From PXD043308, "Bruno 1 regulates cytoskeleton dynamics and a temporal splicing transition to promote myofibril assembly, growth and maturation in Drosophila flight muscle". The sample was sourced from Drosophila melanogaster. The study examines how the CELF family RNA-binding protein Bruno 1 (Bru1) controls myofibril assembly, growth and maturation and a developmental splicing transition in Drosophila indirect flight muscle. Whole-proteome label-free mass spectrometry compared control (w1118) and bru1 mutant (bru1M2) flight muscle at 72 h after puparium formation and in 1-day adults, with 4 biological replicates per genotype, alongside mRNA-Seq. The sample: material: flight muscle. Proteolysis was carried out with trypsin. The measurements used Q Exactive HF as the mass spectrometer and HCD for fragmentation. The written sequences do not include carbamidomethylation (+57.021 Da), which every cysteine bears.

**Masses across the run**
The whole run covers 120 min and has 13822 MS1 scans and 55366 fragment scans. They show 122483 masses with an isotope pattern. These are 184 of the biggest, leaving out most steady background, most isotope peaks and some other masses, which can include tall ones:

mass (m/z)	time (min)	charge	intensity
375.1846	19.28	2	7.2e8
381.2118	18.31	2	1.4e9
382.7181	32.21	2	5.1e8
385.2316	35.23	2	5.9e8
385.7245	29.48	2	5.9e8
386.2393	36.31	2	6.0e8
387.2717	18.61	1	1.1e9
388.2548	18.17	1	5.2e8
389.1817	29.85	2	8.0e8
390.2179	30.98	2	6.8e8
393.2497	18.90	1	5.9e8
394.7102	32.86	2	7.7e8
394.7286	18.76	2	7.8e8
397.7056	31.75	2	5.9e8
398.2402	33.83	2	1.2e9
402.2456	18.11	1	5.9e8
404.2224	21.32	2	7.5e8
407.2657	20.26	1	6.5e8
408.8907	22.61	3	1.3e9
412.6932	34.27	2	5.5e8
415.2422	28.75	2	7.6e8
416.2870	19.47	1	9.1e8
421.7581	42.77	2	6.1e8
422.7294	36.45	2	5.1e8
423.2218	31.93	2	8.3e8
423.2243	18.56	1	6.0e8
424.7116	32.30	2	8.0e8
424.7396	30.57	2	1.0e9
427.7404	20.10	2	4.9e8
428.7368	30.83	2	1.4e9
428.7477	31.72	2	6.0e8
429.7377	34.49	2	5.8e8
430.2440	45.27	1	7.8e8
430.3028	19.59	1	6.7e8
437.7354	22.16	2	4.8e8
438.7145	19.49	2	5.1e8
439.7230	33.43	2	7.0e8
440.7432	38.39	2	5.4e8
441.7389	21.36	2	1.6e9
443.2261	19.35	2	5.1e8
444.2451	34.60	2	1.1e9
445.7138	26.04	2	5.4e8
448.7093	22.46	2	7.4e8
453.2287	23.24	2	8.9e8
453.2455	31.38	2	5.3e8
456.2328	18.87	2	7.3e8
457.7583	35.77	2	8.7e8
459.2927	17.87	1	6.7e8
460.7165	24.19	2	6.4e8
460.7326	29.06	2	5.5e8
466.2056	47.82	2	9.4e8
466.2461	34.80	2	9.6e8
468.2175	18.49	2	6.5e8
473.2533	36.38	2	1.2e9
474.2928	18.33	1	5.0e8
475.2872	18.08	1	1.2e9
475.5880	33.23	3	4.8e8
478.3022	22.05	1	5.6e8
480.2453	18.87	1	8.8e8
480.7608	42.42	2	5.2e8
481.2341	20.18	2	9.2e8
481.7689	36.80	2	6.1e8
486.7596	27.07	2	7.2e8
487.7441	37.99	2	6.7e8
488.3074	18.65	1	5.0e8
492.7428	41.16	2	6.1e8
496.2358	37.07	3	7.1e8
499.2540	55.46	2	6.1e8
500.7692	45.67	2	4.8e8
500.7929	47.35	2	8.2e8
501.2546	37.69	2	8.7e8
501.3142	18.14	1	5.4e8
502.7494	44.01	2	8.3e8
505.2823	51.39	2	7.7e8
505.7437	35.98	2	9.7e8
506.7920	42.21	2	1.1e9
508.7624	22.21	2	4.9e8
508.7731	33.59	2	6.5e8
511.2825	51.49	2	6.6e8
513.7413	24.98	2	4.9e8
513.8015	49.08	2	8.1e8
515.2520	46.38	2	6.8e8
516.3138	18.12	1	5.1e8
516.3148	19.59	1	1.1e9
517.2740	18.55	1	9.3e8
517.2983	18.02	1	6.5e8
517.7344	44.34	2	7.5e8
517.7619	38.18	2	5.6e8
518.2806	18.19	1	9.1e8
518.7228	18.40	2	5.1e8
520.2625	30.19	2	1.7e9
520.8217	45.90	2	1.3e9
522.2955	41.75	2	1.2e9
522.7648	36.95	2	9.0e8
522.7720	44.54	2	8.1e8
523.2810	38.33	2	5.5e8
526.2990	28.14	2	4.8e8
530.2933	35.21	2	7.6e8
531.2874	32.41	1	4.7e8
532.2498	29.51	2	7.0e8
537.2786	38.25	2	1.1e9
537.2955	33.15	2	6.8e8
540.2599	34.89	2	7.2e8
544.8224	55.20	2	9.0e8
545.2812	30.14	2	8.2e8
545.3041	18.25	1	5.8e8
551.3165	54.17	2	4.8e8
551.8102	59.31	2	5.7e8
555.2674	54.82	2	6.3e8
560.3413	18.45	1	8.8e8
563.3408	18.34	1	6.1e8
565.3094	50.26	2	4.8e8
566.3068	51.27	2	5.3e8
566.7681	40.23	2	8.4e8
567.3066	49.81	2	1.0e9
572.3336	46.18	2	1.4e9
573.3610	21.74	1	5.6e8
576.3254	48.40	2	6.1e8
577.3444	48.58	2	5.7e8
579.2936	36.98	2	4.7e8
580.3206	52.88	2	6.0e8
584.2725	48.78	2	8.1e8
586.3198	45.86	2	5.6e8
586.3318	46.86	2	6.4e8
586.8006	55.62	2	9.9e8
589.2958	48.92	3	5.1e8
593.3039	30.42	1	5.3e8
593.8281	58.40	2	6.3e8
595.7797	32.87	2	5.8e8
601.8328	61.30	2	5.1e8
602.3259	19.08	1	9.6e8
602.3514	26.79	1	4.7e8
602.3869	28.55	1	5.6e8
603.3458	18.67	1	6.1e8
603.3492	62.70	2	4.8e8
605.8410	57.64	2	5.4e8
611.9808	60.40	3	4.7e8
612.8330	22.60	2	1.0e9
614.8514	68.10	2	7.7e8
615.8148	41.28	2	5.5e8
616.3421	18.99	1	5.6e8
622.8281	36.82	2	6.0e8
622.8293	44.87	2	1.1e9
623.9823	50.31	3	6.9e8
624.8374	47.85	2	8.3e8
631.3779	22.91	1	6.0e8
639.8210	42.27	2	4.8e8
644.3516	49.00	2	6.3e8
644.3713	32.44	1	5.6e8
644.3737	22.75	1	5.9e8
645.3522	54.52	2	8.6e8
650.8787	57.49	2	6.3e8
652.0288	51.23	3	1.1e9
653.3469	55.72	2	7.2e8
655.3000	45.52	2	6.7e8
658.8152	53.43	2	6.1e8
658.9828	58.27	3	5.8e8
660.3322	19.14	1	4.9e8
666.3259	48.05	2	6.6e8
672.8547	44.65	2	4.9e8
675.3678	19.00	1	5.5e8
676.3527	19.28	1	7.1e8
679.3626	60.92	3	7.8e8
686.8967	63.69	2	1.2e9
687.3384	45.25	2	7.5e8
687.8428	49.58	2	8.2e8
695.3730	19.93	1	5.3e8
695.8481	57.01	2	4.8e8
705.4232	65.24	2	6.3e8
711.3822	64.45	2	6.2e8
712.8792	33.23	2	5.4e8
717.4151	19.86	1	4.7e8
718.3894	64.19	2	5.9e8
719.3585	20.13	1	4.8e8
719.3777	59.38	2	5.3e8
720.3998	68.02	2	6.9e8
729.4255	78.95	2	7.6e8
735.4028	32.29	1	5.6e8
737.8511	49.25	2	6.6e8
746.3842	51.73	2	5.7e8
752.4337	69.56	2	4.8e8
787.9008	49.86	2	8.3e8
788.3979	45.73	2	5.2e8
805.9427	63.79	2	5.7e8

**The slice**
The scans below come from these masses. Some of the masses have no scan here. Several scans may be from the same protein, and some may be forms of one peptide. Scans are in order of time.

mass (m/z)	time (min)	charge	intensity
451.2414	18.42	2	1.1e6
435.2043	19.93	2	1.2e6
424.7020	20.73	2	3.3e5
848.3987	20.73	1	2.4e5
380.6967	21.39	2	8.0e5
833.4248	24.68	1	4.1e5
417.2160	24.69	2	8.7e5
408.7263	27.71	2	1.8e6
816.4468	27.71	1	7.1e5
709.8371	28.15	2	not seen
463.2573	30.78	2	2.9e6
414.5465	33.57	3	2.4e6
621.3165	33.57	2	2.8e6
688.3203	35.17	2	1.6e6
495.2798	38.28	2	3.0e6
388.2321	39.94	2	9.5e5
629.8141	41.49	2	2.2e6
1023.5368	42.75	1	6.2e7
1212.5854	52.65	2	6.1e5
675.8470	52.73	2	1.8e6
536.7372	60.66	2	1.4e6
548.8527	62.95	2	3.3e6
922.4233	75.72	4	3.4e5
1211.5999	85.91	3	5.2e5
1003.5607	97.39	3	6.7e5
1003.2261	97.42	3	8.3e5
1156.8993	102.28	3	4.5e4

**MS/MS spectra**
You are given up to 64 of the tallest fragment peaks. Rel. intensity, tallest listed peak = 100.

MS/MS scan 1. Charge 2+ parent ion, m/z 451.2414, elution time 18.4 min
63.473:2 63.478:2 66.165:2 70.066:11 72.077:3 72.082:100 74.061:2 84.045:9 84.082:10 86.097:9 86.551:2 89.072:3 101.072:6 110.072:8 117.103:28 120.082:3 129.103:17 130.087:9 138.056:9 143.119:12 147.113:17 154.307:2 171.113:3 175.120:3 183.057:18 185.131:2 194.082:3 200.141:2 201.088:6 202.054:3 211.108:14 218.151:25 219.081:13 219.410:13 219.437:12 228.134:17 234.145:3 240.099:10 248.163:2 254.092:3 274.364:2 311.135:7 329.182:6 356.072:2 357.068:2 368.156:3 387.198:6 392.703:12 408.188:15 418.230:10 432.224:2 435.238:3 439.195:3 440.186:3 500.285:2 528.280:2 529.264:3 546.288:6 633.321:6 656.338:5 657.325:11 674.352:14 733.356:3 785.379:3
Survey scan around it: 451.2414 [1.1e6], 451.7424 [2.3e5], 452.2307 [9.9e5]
Assignment: VQQQAEAK
Chance of being right: 0.99
Interpreted peaks: 72.08 [immonium V]; 84.05 [immonium E-H2O]; 84.08 [immonium K-NH3]; 101.07 [immonium Q]; 129.10 [y1-H2O+]; 130.09 [y1-NH3+]; 147.11 [y1+]; 200.14 [a2+]; 201.09 [internal AE]; 211.11 [b2-NH3+]; 218.15 [y2+]; 228.13 [b2+]; 329.18 [y3-H2O+]; 392.70 [y7-H2O++]; 418.23 [y4+]; 528.28 [y5-H2O+]; 529.26 [y5-NH3+]; 546.29 [y5+]; 656.34 [y6-H2O+]; 657.33 [y6-NH3+]; 674.35 [y6+]; 785.38 [y7-NH3+]

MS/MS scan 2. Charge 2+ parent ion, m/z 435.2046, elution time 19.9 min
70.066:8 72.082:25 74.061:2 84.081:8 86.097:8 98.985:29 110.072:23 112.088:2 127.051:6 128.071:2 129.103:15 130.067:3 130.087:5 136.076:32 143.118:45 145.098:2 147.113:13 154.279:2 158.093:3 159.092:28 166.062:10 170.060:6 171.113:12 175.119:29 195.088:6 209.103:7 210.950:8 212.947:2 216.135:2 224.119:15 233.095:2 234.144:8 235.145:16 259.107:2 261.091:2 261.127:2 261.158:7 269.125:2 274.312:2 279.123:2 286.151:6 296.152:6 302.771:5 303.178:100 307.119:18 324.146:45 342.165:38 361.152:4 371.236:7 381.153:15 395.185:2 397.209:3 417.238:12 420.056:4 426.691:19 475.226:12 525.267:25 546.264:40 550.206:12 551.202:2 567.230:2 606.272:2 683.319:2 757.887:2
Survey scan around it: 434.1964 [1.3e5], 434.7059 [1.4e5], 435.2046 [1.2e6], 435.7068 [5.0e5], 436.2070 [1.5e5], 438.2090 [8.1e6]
Assignment: WHAGDQR
Chance of being right: 0.99
Interpreted peaks: 110.07 [immonium H]; 112.09 [immonium R-NH3]; 158.09 [y1-NH3+]; 159.09 [immonium W]; 175.12 [y1+]; 209.10 [internal HA]; 286.15 [y2-NH3+]; 296.15 [a2+]; 303.18 [y2+]; 324.15 [b2+]; 342.17 [y6++]; 381.15 [internal HAGD]; 395.19 [b3+]; 426.69 [precursor-NH3++]; 475.23 [y4+]; 546.26 [y5+]; 567.23 [b5+]; 683.32 [y6+]

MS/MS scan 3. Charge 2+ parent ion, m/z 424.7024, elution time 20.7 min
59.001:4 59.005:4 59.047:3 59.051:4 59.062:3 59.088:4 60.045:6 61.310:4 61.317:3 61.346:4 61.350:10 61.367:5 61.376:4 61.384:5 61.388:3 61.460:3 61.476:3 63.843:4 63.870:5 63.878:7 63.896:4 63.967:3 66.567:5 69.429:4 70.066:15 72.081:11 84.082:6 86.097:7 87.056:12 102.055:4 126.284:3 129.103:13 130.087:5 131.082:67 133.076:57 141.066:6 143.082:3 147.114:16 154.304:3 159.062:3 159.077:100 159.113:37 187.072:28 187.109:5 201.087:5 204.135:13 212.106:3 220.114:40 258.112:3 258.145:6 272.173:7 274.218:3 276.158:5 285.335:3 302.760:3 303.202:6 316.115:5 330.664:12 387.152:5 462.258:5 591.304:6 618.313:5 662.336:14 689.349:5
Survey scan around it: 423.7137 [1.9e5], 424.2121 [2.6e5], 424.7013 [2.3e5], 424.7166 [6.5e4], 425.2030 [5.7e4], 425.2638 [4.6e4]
Assignment: DAAESVEK
Chance of being right: 0.99
Interpreted peaks: 60.05 [immonium S]; 72.08 [immonium V]; 84.08 [immonium K-NH3]; 102.06 [immonium E]; 129.10 [y1-H2O+]; 130.09 [y1-NH3+]; 147.11 [y1+]; 159.08 [a2+]; 187.07 [b2+]; 258.11 [b3+]; 258.15 [y2-H2O+]; 276.16 [y2+]; 387.15 [b4+]; 462.26 [y4+]; 591.30 [y5+]; 662.34 [y6+]

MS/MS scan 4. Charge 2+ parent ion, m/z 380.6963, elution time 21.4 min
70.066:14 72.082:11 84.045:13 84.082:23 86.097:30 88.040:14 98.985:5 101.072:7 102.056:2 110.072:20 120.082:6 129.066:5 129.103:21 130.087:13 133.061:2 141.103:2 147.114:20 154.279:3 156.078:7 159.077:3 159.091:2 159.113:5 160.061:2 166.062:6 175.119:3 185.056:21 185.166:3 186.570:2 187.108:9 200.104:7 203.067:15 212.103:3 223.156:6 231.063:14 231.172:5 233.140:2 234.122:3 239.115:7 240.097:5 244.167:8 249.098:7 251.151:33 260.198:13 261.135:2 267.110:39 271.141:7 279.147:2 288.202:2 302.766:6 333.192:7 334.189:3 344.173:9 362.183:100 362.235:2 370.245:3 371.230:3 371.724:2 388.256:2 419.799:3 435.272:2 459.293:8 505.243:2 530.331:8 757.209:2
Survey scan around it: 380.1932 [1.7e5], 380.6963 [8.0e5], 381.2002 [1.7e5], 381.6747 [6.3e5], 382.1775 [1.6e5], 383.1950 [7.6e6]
Assignment: DDAAQLK
Chance of being right: 0.99
Interpreted peaks: 84.05 [immonium Q-NH3]; 84.08 [immonium K-NH3]; 86.10 [immonium L/I]; 88.04 [a1+]; 101.07 [immonium Q]; 129.10 [y1-H2O+]; 130.09 [y1-NH3+]; 147.11 [y1+]; 203.07 [a2+]; 231.06 [b2+]; 260.20 [y2+]; 271.14 [internal AAQ]; 370.25 [y3-H2O+]; 371.23 [y3-NH3+]; 388.26 [y3+]; 459.29 [y4+]; 530.33 [y5+]

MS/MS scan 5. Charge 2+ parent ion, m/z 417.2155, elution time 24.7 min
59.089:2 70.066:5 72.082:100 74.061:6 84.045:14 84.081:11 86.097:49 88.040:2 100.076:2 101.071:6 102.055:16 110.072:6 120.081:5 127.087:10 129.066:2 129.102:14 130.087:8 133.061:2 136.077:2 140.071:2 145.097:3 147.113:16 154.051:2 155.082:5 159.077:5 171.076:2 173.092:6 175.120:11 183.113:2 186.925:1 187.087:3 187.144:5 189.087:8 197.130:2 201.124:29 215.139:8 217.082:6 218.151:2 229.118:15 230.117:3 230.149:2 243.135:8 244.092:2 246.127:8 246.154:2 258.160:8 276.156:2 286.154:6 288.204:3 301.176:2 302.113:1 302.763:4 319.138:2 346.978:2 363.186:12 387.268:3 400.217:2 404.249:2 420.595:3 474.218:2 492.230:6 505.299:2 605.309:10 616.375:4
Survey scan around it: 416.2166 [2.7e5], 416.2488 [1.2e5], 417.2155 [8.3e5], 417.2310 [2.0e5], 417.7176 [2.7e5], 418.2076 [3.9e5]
Assignment: VEIESEK
Chance of being right: 0.99
Interpreted peaks: 72.08 [immonium V]; 84.05 [immonium E-H2O]; 84.08 [immonium K-NH3]; 86.10 [immonium L/I]; 102.06 [immonium E]; 129.10 [y1-H2O+]; 130.09 [y1-NH3+]; 147.11 [y1+]; 189.09 [internal ES-CO]; 201.12 [a2+]; 215.14 [internal EI-CO]; 217.08 [internal ES]; 229.12 [b2+]; 243.14 [internal EI]; 276.16 [y2+]; 363.19 [y3+]; 474.22 [y4-H2O+]; 492.23 [y4+]; 605.31 [y5+]

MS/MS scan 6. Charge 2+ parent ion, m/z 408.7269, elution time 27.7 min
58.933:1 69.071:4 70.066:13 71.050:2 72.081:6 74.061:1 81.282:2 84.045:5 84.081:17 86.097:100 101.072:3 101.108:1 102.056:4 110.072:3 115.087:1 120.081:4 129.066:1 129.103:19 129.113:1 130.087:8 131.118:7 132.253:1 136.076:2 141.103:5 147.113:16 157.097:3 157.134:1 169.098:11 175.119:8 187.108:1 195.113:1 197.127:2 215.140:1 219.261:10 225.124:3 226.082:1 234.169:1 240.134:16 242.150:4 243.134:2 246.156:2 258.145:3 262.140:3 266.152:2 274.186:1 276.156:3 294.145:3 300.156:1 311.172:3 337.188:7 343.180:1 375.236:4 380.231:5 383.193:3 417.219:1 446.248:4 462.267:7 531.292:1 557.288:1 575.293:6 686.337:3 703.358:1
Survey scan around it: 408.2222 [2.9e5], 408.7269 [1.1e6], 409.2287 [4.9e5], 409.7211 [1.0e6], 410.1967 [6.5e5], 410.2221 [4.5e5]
Assignment: IQEGLEK
Chance of being right: 0.90
Interpreted peaks: 84.05 [immonium E-H2O]; 84.08 [immonium K-NH3]; 86.10 [immonium L/I]; 101.07 [immonium Q]; 101.11 [immonium K]; 102.06 [immonium E]; 129.10 [y1-H2O+]; 130.09 [y1-NH3+]; 147.11 [y1+]; 215.14 [internal LE-CO]; 225.12 [b2-NH3+]; 242.15 [b2+]; 243.13 [internal LE]; 258.15 [y2-H2O+]; 276.16 [y2+]; 300.16 [internal EGL]; 343.18 [y6-H2O++]; 557.29 [y5-H2O+]; 686.34 [y6-NH3+]; 703.36 [y6+]

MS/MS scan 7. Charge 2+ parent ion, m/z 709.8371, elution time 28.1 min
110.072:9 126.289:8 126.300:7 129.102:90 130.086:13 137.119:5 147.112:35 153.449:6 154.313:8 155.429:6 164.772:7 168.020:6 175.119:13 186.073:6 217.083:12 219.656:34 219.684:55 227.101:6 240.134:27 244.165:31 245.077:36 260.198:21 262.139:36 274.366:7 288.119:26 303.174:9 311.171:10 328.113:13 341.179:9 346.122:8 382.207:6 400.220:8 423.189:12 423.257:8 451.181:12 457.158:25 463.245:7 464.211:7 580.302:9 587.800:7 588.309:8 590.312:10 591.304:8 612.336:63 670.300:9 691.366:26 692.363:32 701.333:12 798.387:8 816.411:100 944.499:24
Assignment: DETEKPEGSAIDK
Chance of being right: 0.99
Interpreted peaks: 129.10 [y1-H2O+]; 130.09 [y1-NH3+]; 147.11 [y1+]; 217.08 [a2+]; 245.08 [b2+]; 262.14 [y2+]; 328.11 [b3-H2O+]; 346.12 [b3+]; 457.16 [b4-H2O+]; 587.80 [y11++]; 590.31 [y6+]; 798.39 [y8-H2O+]; 816.41 [y8+]; 944.50 [y9+]

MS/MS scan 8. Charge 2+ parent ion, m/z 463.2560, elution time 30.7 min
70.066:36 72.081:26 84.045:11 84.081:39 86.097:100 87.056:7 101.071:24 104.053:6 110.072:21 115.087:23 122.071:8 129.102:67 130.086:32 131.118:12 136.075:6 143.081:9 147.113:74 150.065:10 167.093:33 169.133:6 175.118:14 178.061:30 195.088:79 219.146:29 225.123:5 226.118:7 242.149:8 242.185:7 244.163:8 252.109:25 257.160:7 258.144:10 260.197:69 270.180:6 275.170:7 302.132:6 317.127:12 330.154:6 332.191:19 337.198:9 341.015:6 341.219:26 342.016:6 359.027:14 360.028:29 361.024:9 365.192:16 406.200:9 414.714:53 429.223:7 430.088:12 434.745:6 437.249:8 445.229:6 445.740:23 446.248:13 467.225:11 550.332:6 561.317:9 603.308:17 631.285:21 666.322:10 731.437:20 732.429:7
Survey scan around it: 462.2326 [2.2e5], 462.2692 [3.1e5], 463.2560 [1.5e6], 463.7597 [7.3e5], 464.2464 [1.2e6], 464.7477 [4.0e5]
Assignment: GHGIVSDLK
Chance of being right: 0.90
Interpreted peaks: 72.08 [immonium V]; 84.08 [immonium K-NH3]; 86.10 [immonium L/I]; 110.07 [immonium H]; 129.10 [y1-H2O+]; 130.09 [y1-NH3+]; 147.11 [y1+]; 167.09 [a2+]; 195.09 [b2+]; 242.19 [y2-H2O+]; 252.11 [b3+]; 260.20 [y2+]; 270.18 [internal GIV]; 302.13 [internal VSD]; 337.20 [a4+]; 365.19 [b4+]; 434.75 [y8++]; 445.23 [y4-NH3+]; 446.25 [b5-H2O+]; 561.32 [y5+]; 666.32 [b7+]; 731.44 [y7+]

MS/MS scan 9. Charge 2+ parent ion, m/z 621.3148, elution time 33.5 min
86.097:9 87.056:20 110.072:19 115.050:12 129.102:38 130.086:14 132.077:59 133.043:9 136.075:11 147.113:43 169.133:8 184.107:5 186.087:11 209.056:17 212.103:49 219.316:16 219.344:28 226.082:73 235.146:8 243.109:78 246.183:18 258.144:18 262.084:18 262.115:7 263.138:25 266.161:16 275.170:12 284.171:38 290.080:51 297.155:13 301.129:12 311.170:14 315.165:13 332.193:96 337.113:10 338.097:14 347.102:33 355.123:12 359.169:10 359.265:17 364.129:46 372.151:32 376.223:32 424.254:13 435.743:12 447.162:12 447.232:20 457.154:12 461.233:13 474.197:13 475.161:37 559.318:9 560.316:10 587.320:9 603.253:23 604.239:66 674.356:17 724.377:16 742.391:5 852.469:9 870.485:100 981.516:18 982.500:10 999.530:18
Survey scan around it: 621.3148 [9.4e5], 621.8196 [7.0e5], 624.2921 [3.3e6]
Assignment: NQEPVNLYHK
Chance of being right: 0.99
Interpreted peaks: 86.10 [immonium L/I]; 87.06 [a1+]; 110.07 [immonium H]; 129.10 [y1-H2O+]; 130.09 [y1-NH3+]; 136.08 [immonium Y]; 147.11 [y1+]; 226.08 [b2-NH3+]; 243.11 [b2+]; 266.16 [y2-H2O+]; 284.17 [y2+]; 311.17 [internal PVN]; 355.12 [b3-NH3+]; 372.15 [b3+]; 424.25 [internal PVNL]; 435.74 [y7++]; 447.23 [y3+]; 560.32 [y4+]; 587.32 [internal PVNLY]; 674.36 [y5+]; 724.38 [internal PVNLYH]; 870.49 [y7+]; 981.52 [y8-H2O+]; 982.50 [y8-NH3+]; 999.53 [y8+]

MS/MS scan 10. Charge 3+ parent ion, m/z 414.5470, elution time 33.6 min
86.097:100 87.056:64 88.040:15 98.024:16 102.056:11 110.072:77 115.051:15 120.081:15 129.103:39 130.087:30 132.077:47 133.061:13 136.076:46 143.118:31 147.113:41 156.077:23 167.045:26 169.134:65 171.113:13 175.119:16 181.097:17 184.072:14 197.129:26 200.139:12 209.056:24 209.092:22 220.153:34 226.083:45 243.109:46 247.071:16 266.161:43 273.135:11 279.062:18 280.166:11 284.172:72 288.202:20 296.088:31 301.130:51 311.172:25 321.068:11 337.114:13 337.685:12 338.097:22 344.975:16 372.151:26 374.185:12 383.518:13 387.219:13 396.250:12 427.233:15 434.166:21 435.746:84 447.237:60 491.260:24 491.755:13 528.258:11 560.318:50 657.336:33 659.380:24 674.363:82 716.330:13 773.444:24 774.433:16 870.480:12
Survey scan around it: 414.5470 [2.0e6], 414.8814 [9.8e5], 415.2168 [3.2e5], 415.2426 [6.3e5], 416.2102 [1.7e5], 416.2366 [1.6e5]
The same neutral mass as scan 9, at another charge and at about the same time. The peaks in common include that scan's b3+, y1+, y2+, y3+, y4+, y5+, y7+ and y7++.
Assignment: NQEPVNLYHK
Chance of being right: 0.99
Interpreted peaks: 86.10 [immonium L/I]; 87.06 [a1+]; 102.06 [immonium E]; 110.07 [immonium H]; 129.10 [y1-H2O+]; 130.09 [y1-NH3+]; 136.08 [immonium Y]; 147.11 [y1+]; 169.13 [internal PV-CO]; 197.13 [internal PV]; 226.08 [b2-NH3+]; 243.11 [b2+]; 266.16 [y2-H2O+]; 273.14 [internal YH-CO]; 284.17 [y2+]; 301.13 [internal YH]; 311.17 [internal PVN]; 337.69 [y5++]; 372.15 [b3+]; 387.22 [y6++]; 427.23 [y7-NH3++]; 435.75 [y7++]; 447.24 [y3+]; 491.26 [y8-H2O++]; 491.76 [y8-NH3++]; 528.26 [internal NLYH]; 560.32 [y4+]; 657.34 [y5-NH3+]; 674.36 [y5+]; 870.48 [y7+]

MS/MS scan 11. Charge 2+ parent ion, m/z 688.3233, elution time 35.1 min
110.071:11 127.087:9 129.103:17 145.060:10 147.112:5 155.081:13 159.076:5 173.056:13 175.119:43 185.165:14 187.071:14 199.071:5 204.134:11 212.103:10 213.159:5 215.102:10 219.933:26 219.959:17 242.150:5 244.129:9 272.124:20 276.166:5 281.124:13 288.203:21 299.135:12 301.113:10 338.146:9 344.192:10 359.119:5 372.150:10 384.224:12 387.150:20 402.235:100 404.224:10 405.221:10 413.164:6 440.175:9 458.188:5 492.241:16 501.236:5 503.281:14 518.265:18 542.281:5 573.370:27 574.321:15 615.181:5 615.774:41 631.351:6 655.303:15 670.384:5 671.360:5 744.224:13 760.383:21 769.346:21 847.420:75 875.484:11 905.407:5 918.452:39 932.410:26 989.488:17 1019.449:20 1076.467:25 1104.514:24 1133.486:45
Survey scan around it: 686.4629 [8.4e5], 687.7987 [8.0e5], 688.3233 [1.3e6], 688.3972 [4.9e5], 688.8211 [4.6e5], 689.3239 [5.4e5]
Assignment: DGVDAASADATPTGK
Chance of being right: 0.99
Interpreted peaks: 129.10 [y1-H2O+]; 145.06 [a2+]; 147.11 [y1+]; 173.06 [b2+]; 204.13 [y2+]; 244.13 [a3+]; 272.12 [b3+]; 384.22 [y4-H2O+]; 387.15 [b4+]; 402.24 [y4+]; 440.18 [b5-H2O+]; 458.19 [b5+]; 503.28 [y5+]; 574.32 [y6+]; 760.38 [y8+]; 847.42 [y9+]; 918.45 [y10+]; 989.49 [y11+]; 1104.51 [y12+]

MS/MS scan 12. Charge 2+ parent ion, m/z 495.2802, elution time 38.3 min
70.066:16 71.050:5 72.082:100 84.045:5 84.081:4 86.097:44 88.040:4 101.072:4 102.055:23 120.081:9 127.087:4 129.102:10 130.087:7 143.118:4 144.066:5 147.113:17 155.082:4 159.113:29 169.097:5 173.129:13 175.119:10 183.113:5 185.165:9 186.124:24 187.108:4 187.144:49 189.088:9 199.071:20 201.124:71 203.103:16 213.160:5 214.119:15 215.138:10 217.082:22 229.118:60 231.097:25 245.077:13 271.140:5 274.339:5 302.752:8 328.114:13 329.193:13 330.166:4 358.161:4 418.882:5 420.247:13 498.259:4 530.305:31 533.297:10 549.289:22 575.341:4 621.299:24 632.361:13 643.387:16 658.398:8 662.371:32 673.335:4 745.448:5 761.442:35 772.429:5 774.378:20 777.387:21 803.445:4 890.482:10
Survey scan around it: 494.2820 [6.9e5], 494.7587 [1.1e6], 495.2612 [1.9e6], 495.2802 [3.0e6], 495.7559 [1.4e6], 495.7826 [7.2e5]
Assignment: VEVLESSVK
Chance of being right: 0.99
Interpreted peaks: 72.08 [immonium V]; 84.05 [immonium E-H2O]; 84.08 [immonium K-NH3]; 86.10 [immonium L/I]; 102.06 [immonium E]; 129.10 [y1-H2O+]; 130.09 [y1-NH3+]; 147.11 [y1+]; 159.11 [internal SV-CO]; 169.10 [internal SV-H2O]; 185.17 [internal VL-CO]; 187.11 [internal SV]; 189.09 [internal ES-CO]; 199.07 [internal ES-H2O]; 201.12 [a2+]; 213.16 [internal VL]; 217.08 [internal ES]; 229.12 [b2+]; 330.17 [internal LES]; 420.25 [y4+]; 549.29 [y5+]; 662.37 [y6+]; 761.44 [y7+]; 890.48 [y8+]

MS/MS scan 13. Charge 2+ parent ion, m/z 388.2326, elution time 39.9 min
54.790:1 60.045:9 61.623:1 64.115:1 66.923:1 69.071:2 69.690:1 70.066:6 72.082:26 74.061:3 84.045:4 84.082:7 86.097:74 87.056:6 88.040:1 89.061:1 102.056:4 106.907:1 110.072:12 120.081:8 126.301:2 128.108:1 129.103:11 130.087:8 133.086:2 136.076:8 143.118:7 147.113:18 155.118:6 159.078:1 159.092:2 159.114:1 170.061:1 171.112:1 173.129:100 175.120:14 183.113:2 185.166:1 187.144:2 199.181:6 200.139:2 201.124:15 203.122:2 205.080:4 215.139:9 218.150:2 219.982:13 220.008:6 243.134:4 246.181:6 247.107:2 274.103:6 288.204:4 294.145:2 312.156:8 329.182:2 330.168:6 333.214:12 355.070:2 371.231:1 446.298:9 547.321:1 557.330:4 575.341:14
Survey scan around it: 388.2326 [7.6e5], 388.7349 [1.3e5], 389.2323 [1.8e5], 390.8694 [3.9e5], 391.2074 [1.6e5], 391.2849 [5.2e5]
Assignment: SLEISVK
Chance of being right: 0.99
Interpreted peaks: 60.05 [a1+]; 72.08 [immonium V]; 84.05 [immonium E-H2O]; 84.08 [immonium K-NH3]; 86.10 [immonium L/I]; 102.06 [immonium E]; 129.10 [y1-H2O+]; 130.09 [y1-NH3+]; 147.11 [y1+]; 173.13 [a2+]; 183.11 [b2-H2O+]; 201.12 [b2+]; 215.14 [y4-NH3++]; 243.13 [internal LE]; 246.18 [y2+]; 312.16 [b3-H2O+]; 330.17 [b3+]; 333.21 [y3+]; 446.30 [y4+]; 557.33 [y5-H2O+]; 575.34 [y5+]

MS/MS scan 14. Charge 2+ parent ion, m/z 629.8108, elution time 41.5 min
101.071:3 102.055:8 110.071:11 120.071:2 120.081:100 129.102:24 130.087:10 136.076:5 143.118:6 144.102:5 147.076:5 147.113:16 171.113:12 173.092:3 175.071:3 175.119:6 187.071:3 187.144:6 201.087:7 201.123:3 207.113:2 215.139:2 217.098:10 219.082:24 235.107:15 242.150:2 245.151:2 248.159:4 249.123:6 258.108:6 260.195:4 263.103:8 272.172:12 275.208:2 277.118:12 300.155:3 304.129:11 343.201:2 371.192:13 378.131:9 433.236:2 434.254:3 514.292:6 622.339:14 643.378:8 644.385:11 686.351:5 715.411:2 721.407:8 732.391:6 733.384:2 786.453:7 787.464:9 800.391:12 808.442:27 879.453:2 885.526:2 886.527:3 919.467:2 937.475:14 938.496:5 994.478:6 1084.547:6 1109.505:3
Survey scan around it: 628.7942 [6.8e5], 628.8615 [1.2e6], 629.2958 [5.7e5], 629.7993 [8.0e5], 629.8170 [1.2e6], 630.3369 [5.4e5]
Assignment: SSFESVSTSVTK
Chance of being right: 0.99
Interpreted peaks: 102.06 [immonium E]; 120.08 [immonium F]; 129.10 [y1-H2O+]; 130.09 [y1-NH3+]; 147.08 [a2+]; 147.11 [y1+]; 175.07 [b2+]; 201.12 [internal VT]; 207.11 [internal SF-CO]; 217.10 [internal SF-H2O]; 235.11 [internal SF]; 248.16 [y2+]; 249.12 [internal FE-CO]; 277.12 [internal FE]; 304.13 [b3-H2O+]; 434.25 [y4+]; 622.34 [y6+]; 721.41 [y7+]; 808.44 [y8+]; 919.47 [y9-H2O+]; 937.48 [y9+]; 1084.55 [y10+]

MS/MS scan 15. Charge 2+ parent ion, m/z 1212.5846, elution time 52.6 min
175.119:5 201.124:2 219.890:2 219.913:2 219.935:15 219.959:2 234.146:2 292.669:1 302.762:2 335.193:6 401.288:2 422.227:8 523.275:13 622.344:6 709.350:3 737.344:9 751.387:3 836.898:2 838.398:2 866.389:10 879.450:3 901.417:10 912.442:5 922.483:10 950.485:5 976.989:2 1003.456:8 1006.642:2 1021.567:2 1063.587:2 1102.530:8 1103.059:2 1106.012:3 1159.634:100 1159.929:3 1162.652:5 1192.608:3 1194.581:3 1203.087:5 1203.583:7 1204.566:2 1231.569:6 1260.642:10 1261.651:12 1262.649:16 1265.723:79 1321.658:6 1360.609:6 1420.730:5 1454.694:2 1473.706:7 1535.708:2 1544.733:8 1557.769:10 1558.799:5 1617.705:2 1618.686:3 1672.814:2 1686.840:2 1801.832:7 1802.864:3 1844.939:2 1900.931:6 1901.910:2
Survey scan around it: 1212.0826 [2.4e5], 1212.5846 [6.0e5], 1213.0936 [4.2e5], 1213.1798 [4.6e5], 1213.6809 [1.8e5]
Assignment: LVEEEHEHVEELAQEVTSTSK via the M+1 peak
Chance of being right: 0.99
Interpreted peaks: 234.15 [y2+]; 335.19 [y3+]; 422.23 [y4+]; 523.28 [y5+]; 622.34 [y6+]; 709.35 [a6+]; 737.34 [b6+]; 751.39 [y7+]; 836.90 [b14++]; 838.40 [a7+]; 866.39 [b7+]; 879.45 [y8+]; 901.42 [b15++]; 912.44 [y16++]; 950.49 [y9+]; 1003.46 [b8+]; 1102.53 [b9+]; 1106.01 [y19++]; 1192.61 [y11+]; 1203.09 [precursor-H2O++]; 1203.58 [precursor-NH3++]; 1231.57 [b10+]; 1321.66 [y12+]; 1360.61 [b11+]; 1420.73 [y13+]; 1473.71 [b12+]; 1544.73 [b13+]; 1557.77 [y14+]; 1672.81 [b14+]; 1686.84 [y15+]; 1801.83 [b15+]; 1900.93 [b16+]

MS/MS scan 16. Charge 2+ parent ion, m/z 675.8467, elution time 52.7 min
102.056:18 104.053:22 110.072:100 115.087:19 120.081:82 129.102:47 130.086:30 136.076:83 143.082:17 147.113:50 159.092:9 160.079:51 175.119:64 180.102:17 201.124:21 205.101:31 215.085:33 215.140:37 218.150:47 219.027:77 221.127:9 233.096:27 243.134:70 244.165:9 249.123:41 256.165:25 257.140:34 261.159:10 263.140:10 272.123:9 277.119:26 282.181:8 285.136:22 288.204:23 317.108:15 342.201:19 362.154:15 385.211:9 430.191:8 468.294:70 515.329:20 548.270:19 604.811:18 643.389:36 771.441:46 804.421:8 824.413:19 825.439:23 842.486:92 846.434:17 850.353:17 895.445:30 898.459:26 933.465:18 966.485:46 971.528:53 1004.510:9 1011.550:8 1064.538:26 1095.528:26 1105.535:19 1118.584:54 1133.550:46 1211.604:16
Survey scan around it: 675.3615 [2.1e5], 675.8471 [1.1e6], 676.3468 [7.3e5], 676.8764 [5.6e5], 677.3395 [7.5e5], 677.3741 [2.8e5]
Assignment: MTFEAQQNLLR
Chance of being right: 0.99
Interpreted peaks: 102.06 [immonium E]; 104.05 [immonium M]; 120.08 [immonium F]; 175.12 [y1+]; 205.10 [a2+]; 215.09 [b2-H2O+]; 233.10 [b2+]; 288.20 [y2+]; 362.15 [b3-H2O+]; 515.33 [y4+]; 643.39 [y5+]; 771.44 [y6+]; 842.49 [y7+]; 971.53 [y8+]; 1118.58 [y9+]

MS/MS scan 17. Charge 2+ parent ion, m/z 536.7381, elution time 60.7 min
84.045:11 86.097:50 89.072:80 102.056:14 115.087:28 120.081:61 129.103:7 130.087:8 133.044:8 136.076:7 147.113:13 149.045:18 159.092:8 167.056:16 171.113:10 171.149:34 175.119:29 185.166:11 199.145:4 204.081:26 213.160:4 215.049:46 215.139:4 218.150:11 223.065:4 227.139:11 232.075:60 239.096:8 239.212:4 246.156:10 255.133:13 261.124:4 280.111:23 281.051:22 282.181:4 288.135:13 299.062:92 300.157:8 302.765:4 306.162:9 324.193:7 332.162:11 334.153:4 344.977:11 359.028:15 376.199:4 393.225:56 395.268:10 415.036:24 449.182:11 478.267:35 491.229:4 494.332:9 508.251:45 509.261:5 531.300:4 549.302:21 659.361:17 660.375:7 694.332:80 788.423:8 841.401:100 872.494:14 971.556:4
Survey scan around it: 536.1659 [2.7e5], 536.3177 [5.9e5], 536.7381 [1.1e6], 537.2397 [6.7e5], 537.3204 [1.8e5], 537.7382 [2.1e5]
Assignment: ACFWDFAR
Chance of being right: 0.99
Interpreted peaks: 120.08 [immonium F]; 133.04 [immonium C(cam)]; 159.09 [immonium W]; 175.12 [y1+]; 204.08 [a2+]; 232.08 [b2+]; 246.16 [y2+]; 376.20 [y3-NH3+]; 393.23 [y3+]; 449.18 [internal FWD]; 491.23 [y4-NH3+]; 508.25 [y4+]; 694.33 [y5+]; 841.40 [y6+]

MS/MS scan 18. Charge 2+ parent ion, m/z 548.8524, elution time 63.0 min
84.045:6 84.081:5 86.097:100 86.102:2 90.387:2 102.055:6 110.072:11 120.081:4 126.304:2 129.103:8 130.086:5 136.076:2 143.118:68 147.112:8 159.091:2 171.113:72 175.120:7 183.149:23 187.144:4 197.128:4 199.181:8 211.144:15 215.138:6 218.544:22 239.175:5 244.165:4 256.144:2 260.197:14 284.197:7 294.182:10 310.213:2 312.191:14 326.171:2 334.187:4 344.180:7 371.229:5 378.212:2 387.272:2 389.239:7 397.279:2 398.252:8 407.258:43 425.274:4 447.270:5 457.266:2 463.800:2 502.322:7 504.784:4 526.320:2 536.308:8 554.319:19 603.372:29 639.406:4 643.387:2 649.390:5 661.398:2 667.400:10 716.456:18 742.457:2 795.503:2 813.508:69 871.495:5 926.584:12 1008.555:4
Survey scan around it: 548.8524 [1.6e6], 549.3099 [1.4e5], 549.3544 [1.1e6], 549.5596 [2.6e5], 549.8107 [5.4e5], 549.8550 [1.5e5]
Assignment: AVLPLTIELK
Chance of being right: 0.99
Interpreted peaks: 84.05 [immonium E-H2O]; 84.08 [immonium K-NH3]; 86.10 [immonium L/I]; 102.06 [immonium E]; 129.10 [y1-H2O+]; 130.09 [y1-NH3+]; 143.12 [a2+]; 147.11 [y1+]; 171.11 [b2+]; 183.15 [internal LP-CO]; 187.14 [internal LT-CO]; 197.13 [internal LT-H2O]; 211.14 [internal LP]; 215.14 [internal LT]; 260.20 [y2+]; 284.20 [b3+]; 294.18 [internal PLT-H2O]; 310.21 [internal VLP]; 312.19 [internal PLT]; 326.17 [internal TIE-H2O]; 344.18 [internal TIE]; 371.23 [y3-H2O+]; 389.24 [y3+]; 398.25 [y7-H2O++]; 407.26 [y7++]; 425.27 [internal LPLT]; 457.27 [internal LTIE]; 463.80 [y8++]; 502.32 [y4+]; 554.32 [internal PLTIE]; 603.37 [y5+]; 667.40 [internal PLTIEL]; 716.46 [y6+]; 795.50 [y7-H2O+]; 813.51 [y7+]; 926.58 [y8+]

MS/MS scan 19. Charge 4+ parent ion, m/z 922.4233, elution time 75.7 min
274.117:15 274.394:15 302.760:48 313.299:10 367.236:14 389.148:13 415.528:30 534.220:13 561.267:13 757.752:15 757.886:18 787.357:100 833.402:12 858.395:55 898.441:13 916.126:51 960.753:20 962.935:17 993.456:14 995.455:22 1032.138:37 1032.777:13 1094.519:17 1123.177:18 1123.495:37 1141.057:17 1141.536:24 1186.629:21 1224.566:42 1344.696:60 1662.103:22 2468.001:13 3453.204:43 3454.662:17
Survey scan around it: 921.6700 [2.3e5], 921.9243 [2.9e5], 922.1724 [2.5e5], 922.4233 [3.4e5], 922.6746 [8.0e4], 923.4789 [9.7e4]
Assignment: GFLSWDVSDCHVDLEEELNTITQHAPEGEEAR via the M+3 peak
Chance of being right: 0.65
Also possible: GFLSWDVSDCHVDLEEELN(+0.98)TITQHAPEGEEAR via the M+2 peak - 0.25
A deamidated peptide is hard to tell from a heavier isotope of the unmodified one.
Interpreted peaks (best match): 389.15 [internal SWD]; 561.27 [y5+]; 787.36 [y7+]; 833.40 [y15++]; 858.40 [y8+]; 993.46 [y26+++]; 995.46 [y9+]; 1123.50 [y10+]; 1224.57 [y11+]

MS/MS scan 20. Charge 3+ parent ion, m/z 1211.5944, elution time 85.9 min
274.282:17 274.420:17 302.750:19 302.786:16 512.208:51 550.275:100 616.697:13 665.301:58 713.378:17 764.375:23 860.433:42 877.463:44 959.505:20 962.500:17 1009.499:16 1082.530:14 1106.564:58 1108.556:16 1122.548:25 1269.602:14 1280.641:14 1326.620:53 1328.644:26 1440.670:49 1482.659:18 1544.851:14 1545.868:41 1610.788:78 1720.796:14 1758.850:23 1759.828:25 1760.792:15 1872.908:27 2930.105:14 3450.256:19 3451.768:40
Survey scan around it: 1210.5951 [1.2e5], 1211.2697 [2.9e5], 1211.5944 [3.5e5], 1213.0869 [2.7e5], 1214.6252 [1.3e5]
Assignment: FTHPTLYVFPGGQGDAALFGINGFNMLVDGGFNR via the M+3 peak
Chance of being right: 0.90
Interpreted peaks: 512.21 [internal PGGQGD]; 550.28 [y5+]; 665.30 [y6+]; 764.38 [y7+]; 860.43 [b7+]; 877.46 [y8+]; 959.51 [b8+]; 1106.56 [b9+]; 1122.55 [y10+]; 1269.60 [y11+]; 1326.62 [y12+]; 1440.67 [y13+]; 1610.79 [y15+]; 1759.83 [b17+]; 1872.91 [b18+]

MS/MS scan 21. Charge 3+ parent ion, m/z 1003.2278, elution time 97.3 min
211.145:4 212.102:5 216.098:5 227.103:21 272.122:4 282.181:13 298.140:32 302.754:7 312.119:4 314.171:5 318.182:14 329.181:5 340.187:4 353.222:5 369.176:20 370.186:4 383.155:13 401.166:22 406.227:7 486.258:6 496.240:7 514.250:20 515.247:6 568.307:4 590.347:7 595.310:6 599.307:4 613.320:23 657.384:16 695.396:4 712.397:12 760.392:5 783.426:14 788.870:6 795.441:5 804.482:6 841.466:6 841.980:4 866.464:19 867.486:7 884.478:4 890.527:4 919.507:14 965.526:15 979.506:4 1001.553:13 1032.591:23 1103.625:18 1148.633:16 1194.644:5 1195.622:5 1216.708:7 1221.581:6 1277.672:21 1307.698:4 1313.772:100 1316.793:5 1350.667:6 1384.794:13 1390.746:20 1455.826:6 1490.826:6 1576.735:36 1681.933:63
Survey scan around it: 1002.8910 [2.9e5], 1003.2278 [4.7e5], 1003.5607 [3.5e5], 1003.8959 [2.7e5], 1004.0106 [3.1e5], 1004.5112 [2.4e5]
Assignment: EAEAIVVATVQTLPEAAPLAIDTILASATK via the M+1 peak
Chance of being right: 0.98
Interpreted peaks: 211.15 [internal LP]; 227.10 [internal PE]; 272.12 [internal AEA]; 282.18 [internal APL]; 298.14 [internal PEA]; 312.12 [b3-H2O+]; 314.17 [internal EAI]; 329.18 [internal TVQ]; 340.19 [internal LPE]; 369.18 [internal PEAA]; 383.16 [b4-H2O+]; 401.17 [b4+]; 406.23 [y4+]; 486.26 [a5+]; 496.24 [b5-H2O+]; 514.25 [b5+]; 590.35 [y6+]; 595.31 [b6-H2O+]; 613.32 [b6+]; 657.38 [y13++]; 712.40 [b7+]; 783.43 [b8+]; 804.48 [y8+]; 841.47 [y17++]; 866.46 [b9-H2O+]; 884.48 [b9+]; 919.51 [y9+]; 965.53 [b10-H2O+]; 1032.59 [y10+]; 1103.63 [y11+]; 1194.64 [b12-H2O+]; 1195.62 [b12-NH3+]; 1216.71 [y12+]; 1307.70 [b13-H2O+]; 1313.77 [y13+]; 1384.79 [y14+]; 1455.83 [y15+]; 1681.93 [y17+]

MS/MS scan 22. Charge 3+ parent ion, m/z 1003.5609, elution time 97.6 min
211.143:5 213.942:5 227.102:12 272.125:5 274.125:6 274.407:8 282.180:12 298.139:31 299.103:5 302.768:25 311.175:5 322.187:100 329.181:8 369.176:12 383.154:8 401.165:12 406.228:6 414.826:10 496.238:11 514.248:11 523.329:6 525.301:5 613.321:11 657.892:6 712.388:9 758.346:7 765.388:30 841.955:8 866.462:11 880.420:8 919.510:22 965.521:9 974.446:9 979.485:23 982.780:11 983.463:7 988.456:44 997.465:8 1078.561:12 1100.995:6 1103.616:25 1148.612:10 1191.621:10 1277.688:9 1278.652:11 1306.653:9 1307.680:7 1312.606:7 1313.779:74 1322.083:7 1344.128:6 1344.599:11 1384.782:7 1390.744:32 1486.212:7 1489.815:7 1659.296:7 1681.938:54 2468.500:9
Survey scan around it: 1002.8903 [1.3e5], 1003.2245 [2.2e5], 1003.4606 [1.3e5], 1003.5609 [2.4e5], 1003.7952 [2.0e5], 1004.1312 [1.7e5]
Assignment: EAEAIVVATVQTLPEAAPLAIDTILASATK via the M+2 peak
Chance of being right: 0.90
Interpreted peaks: 272.13 [internal AEA]; 282.18 [internal APL]; 298.14 [internal PEA]; 329.18 [internal TVQ]; 369.18 [internal PEAA]; 383.15 [b4-H2O+]; 401.17 [b4+]; 406.23 [y4+]; 496.24 [b5-H2O+]; 514.25 [b5+]; 613.32 [b6+]; 712.39 [b7+]; 866.46 [b9-H2O+]; 919.51 [y9+]; 965.52 [b10-H2O+]; 1103.62 [y11+]; 1313.78 [y13+]; 1384.78 [y14+]; 1681.94 [y17+]

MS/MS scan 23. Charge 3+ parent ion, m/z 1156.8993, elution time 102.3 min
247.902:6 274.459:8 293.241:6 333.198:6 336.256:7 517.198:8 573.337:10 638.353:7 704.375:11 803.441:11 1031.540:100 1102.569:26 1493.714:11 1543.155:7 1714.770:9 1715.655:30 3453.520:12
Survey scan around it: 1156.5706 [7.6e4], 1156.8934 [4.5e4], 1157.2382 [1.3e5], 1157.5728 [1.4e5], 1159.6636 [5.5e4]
Assignment: INPVDVLDTSSECIN(+0.98)GFIDYLAPMVMPTSLR
Chance of being right: 0.45
Also possible: INPVDVLDTSSECINGFIDYLAPMVMPTSLR via the M+1 peak - 0.10
A deamidated peptide is hard to tell from a heavier isotope of the unmodified one.
Interpreted peaks (best match): 573.34 [y5+]; 638.35 [b6+]; 704.38 [y6+]; 803.44 [y7+]; 1031.54 [y9+]; 1102.57 [y10+]

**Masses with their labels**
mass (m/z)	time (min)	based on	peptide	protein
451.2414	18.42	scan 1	VQQQAEAK	futsch
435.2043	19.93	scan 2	WHAGDQR	futsch
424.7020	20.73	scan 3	DAAESVEK	futsch
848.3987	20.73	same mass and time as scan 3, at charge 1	DAAESVEK	futsch
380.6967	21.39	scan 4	DDAAQLK	futsch
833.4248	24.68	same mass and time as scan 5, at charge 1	VEIESEK	futsch
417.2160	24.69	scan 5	VEIESEK	futsch
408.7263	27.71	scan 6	IQEGLEK	futsch
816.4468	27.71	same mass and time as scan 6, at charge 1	IQEGLEK	futsch
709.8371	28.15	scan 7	DETEKPEGSAIDK	futsch
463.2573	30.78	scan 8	GHGIVSDLK	futsch
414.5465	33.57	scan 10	NQEPVNLYHK	futsch
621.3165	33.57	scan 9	NQEPVNLYHK	futsch
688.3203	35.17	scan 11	DGVDAASADATPTGK	futsch
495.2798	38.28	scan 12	VEVLESSVK	futsch
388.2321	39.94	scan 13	SLEISVK	futsch
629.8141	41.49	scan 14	SSFESVSTSVTK	futsch
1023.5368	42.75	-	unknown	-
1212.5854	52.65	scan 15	LVEEEHEHVEELAQEVTSTSK via the M+1 peak	futsch
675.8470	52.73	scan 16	MTFEAQQNLLR	futsch
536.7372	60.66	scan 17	ACFWDFAR	futsch
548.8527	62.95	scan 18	AVLPLTIELK	futsch
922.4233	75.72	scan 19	GFLSWDVSDCHVDLEEELNTITQHAPEGEEAR via the M+3 peak (uncertain)	futsch
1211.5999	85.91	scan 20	FTHPTLYVFPGGQGDAALFGINGFNMLVDGGFNR via the M+3 peak	futsch
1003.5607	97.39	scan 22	EAEAIVVATVQTLPEAAPLAIDTILASATK via the M+2 peak	futsch
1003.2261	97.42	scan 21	EAEAIVVATVQTLPEAAPLAIDTILASATK via the M+1 peak	futsch
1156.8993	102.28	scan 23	INPVDVLDTSSECIN(+0.98)GFIDYLAPMVMPTSLR (only a guess)	futsch, if the peptide is right

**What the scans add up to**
- Scans 1, 2, 3, 4, 5, 6, 7, 8, 9, 10, 11, 12, 13, 14, 15, 16, 17, 18, 19, 20, 21 and 22: 20 peptides of Microtubule-associated protein futsch (futsch, Q9W596). These scans cover residues 142-173, 333-366, 368-375, 445-453, 465-474, 501-507, 556-562, 736-750, 870-877, 1226-1255, 1281-1291, 2767-2773, 2818-2827, 2902-2909, 4089-4101, 4288-4296, 4394-4407, 4538-4549 and 4788-4808 of its 5495 residues. Scan 23 may belong here too.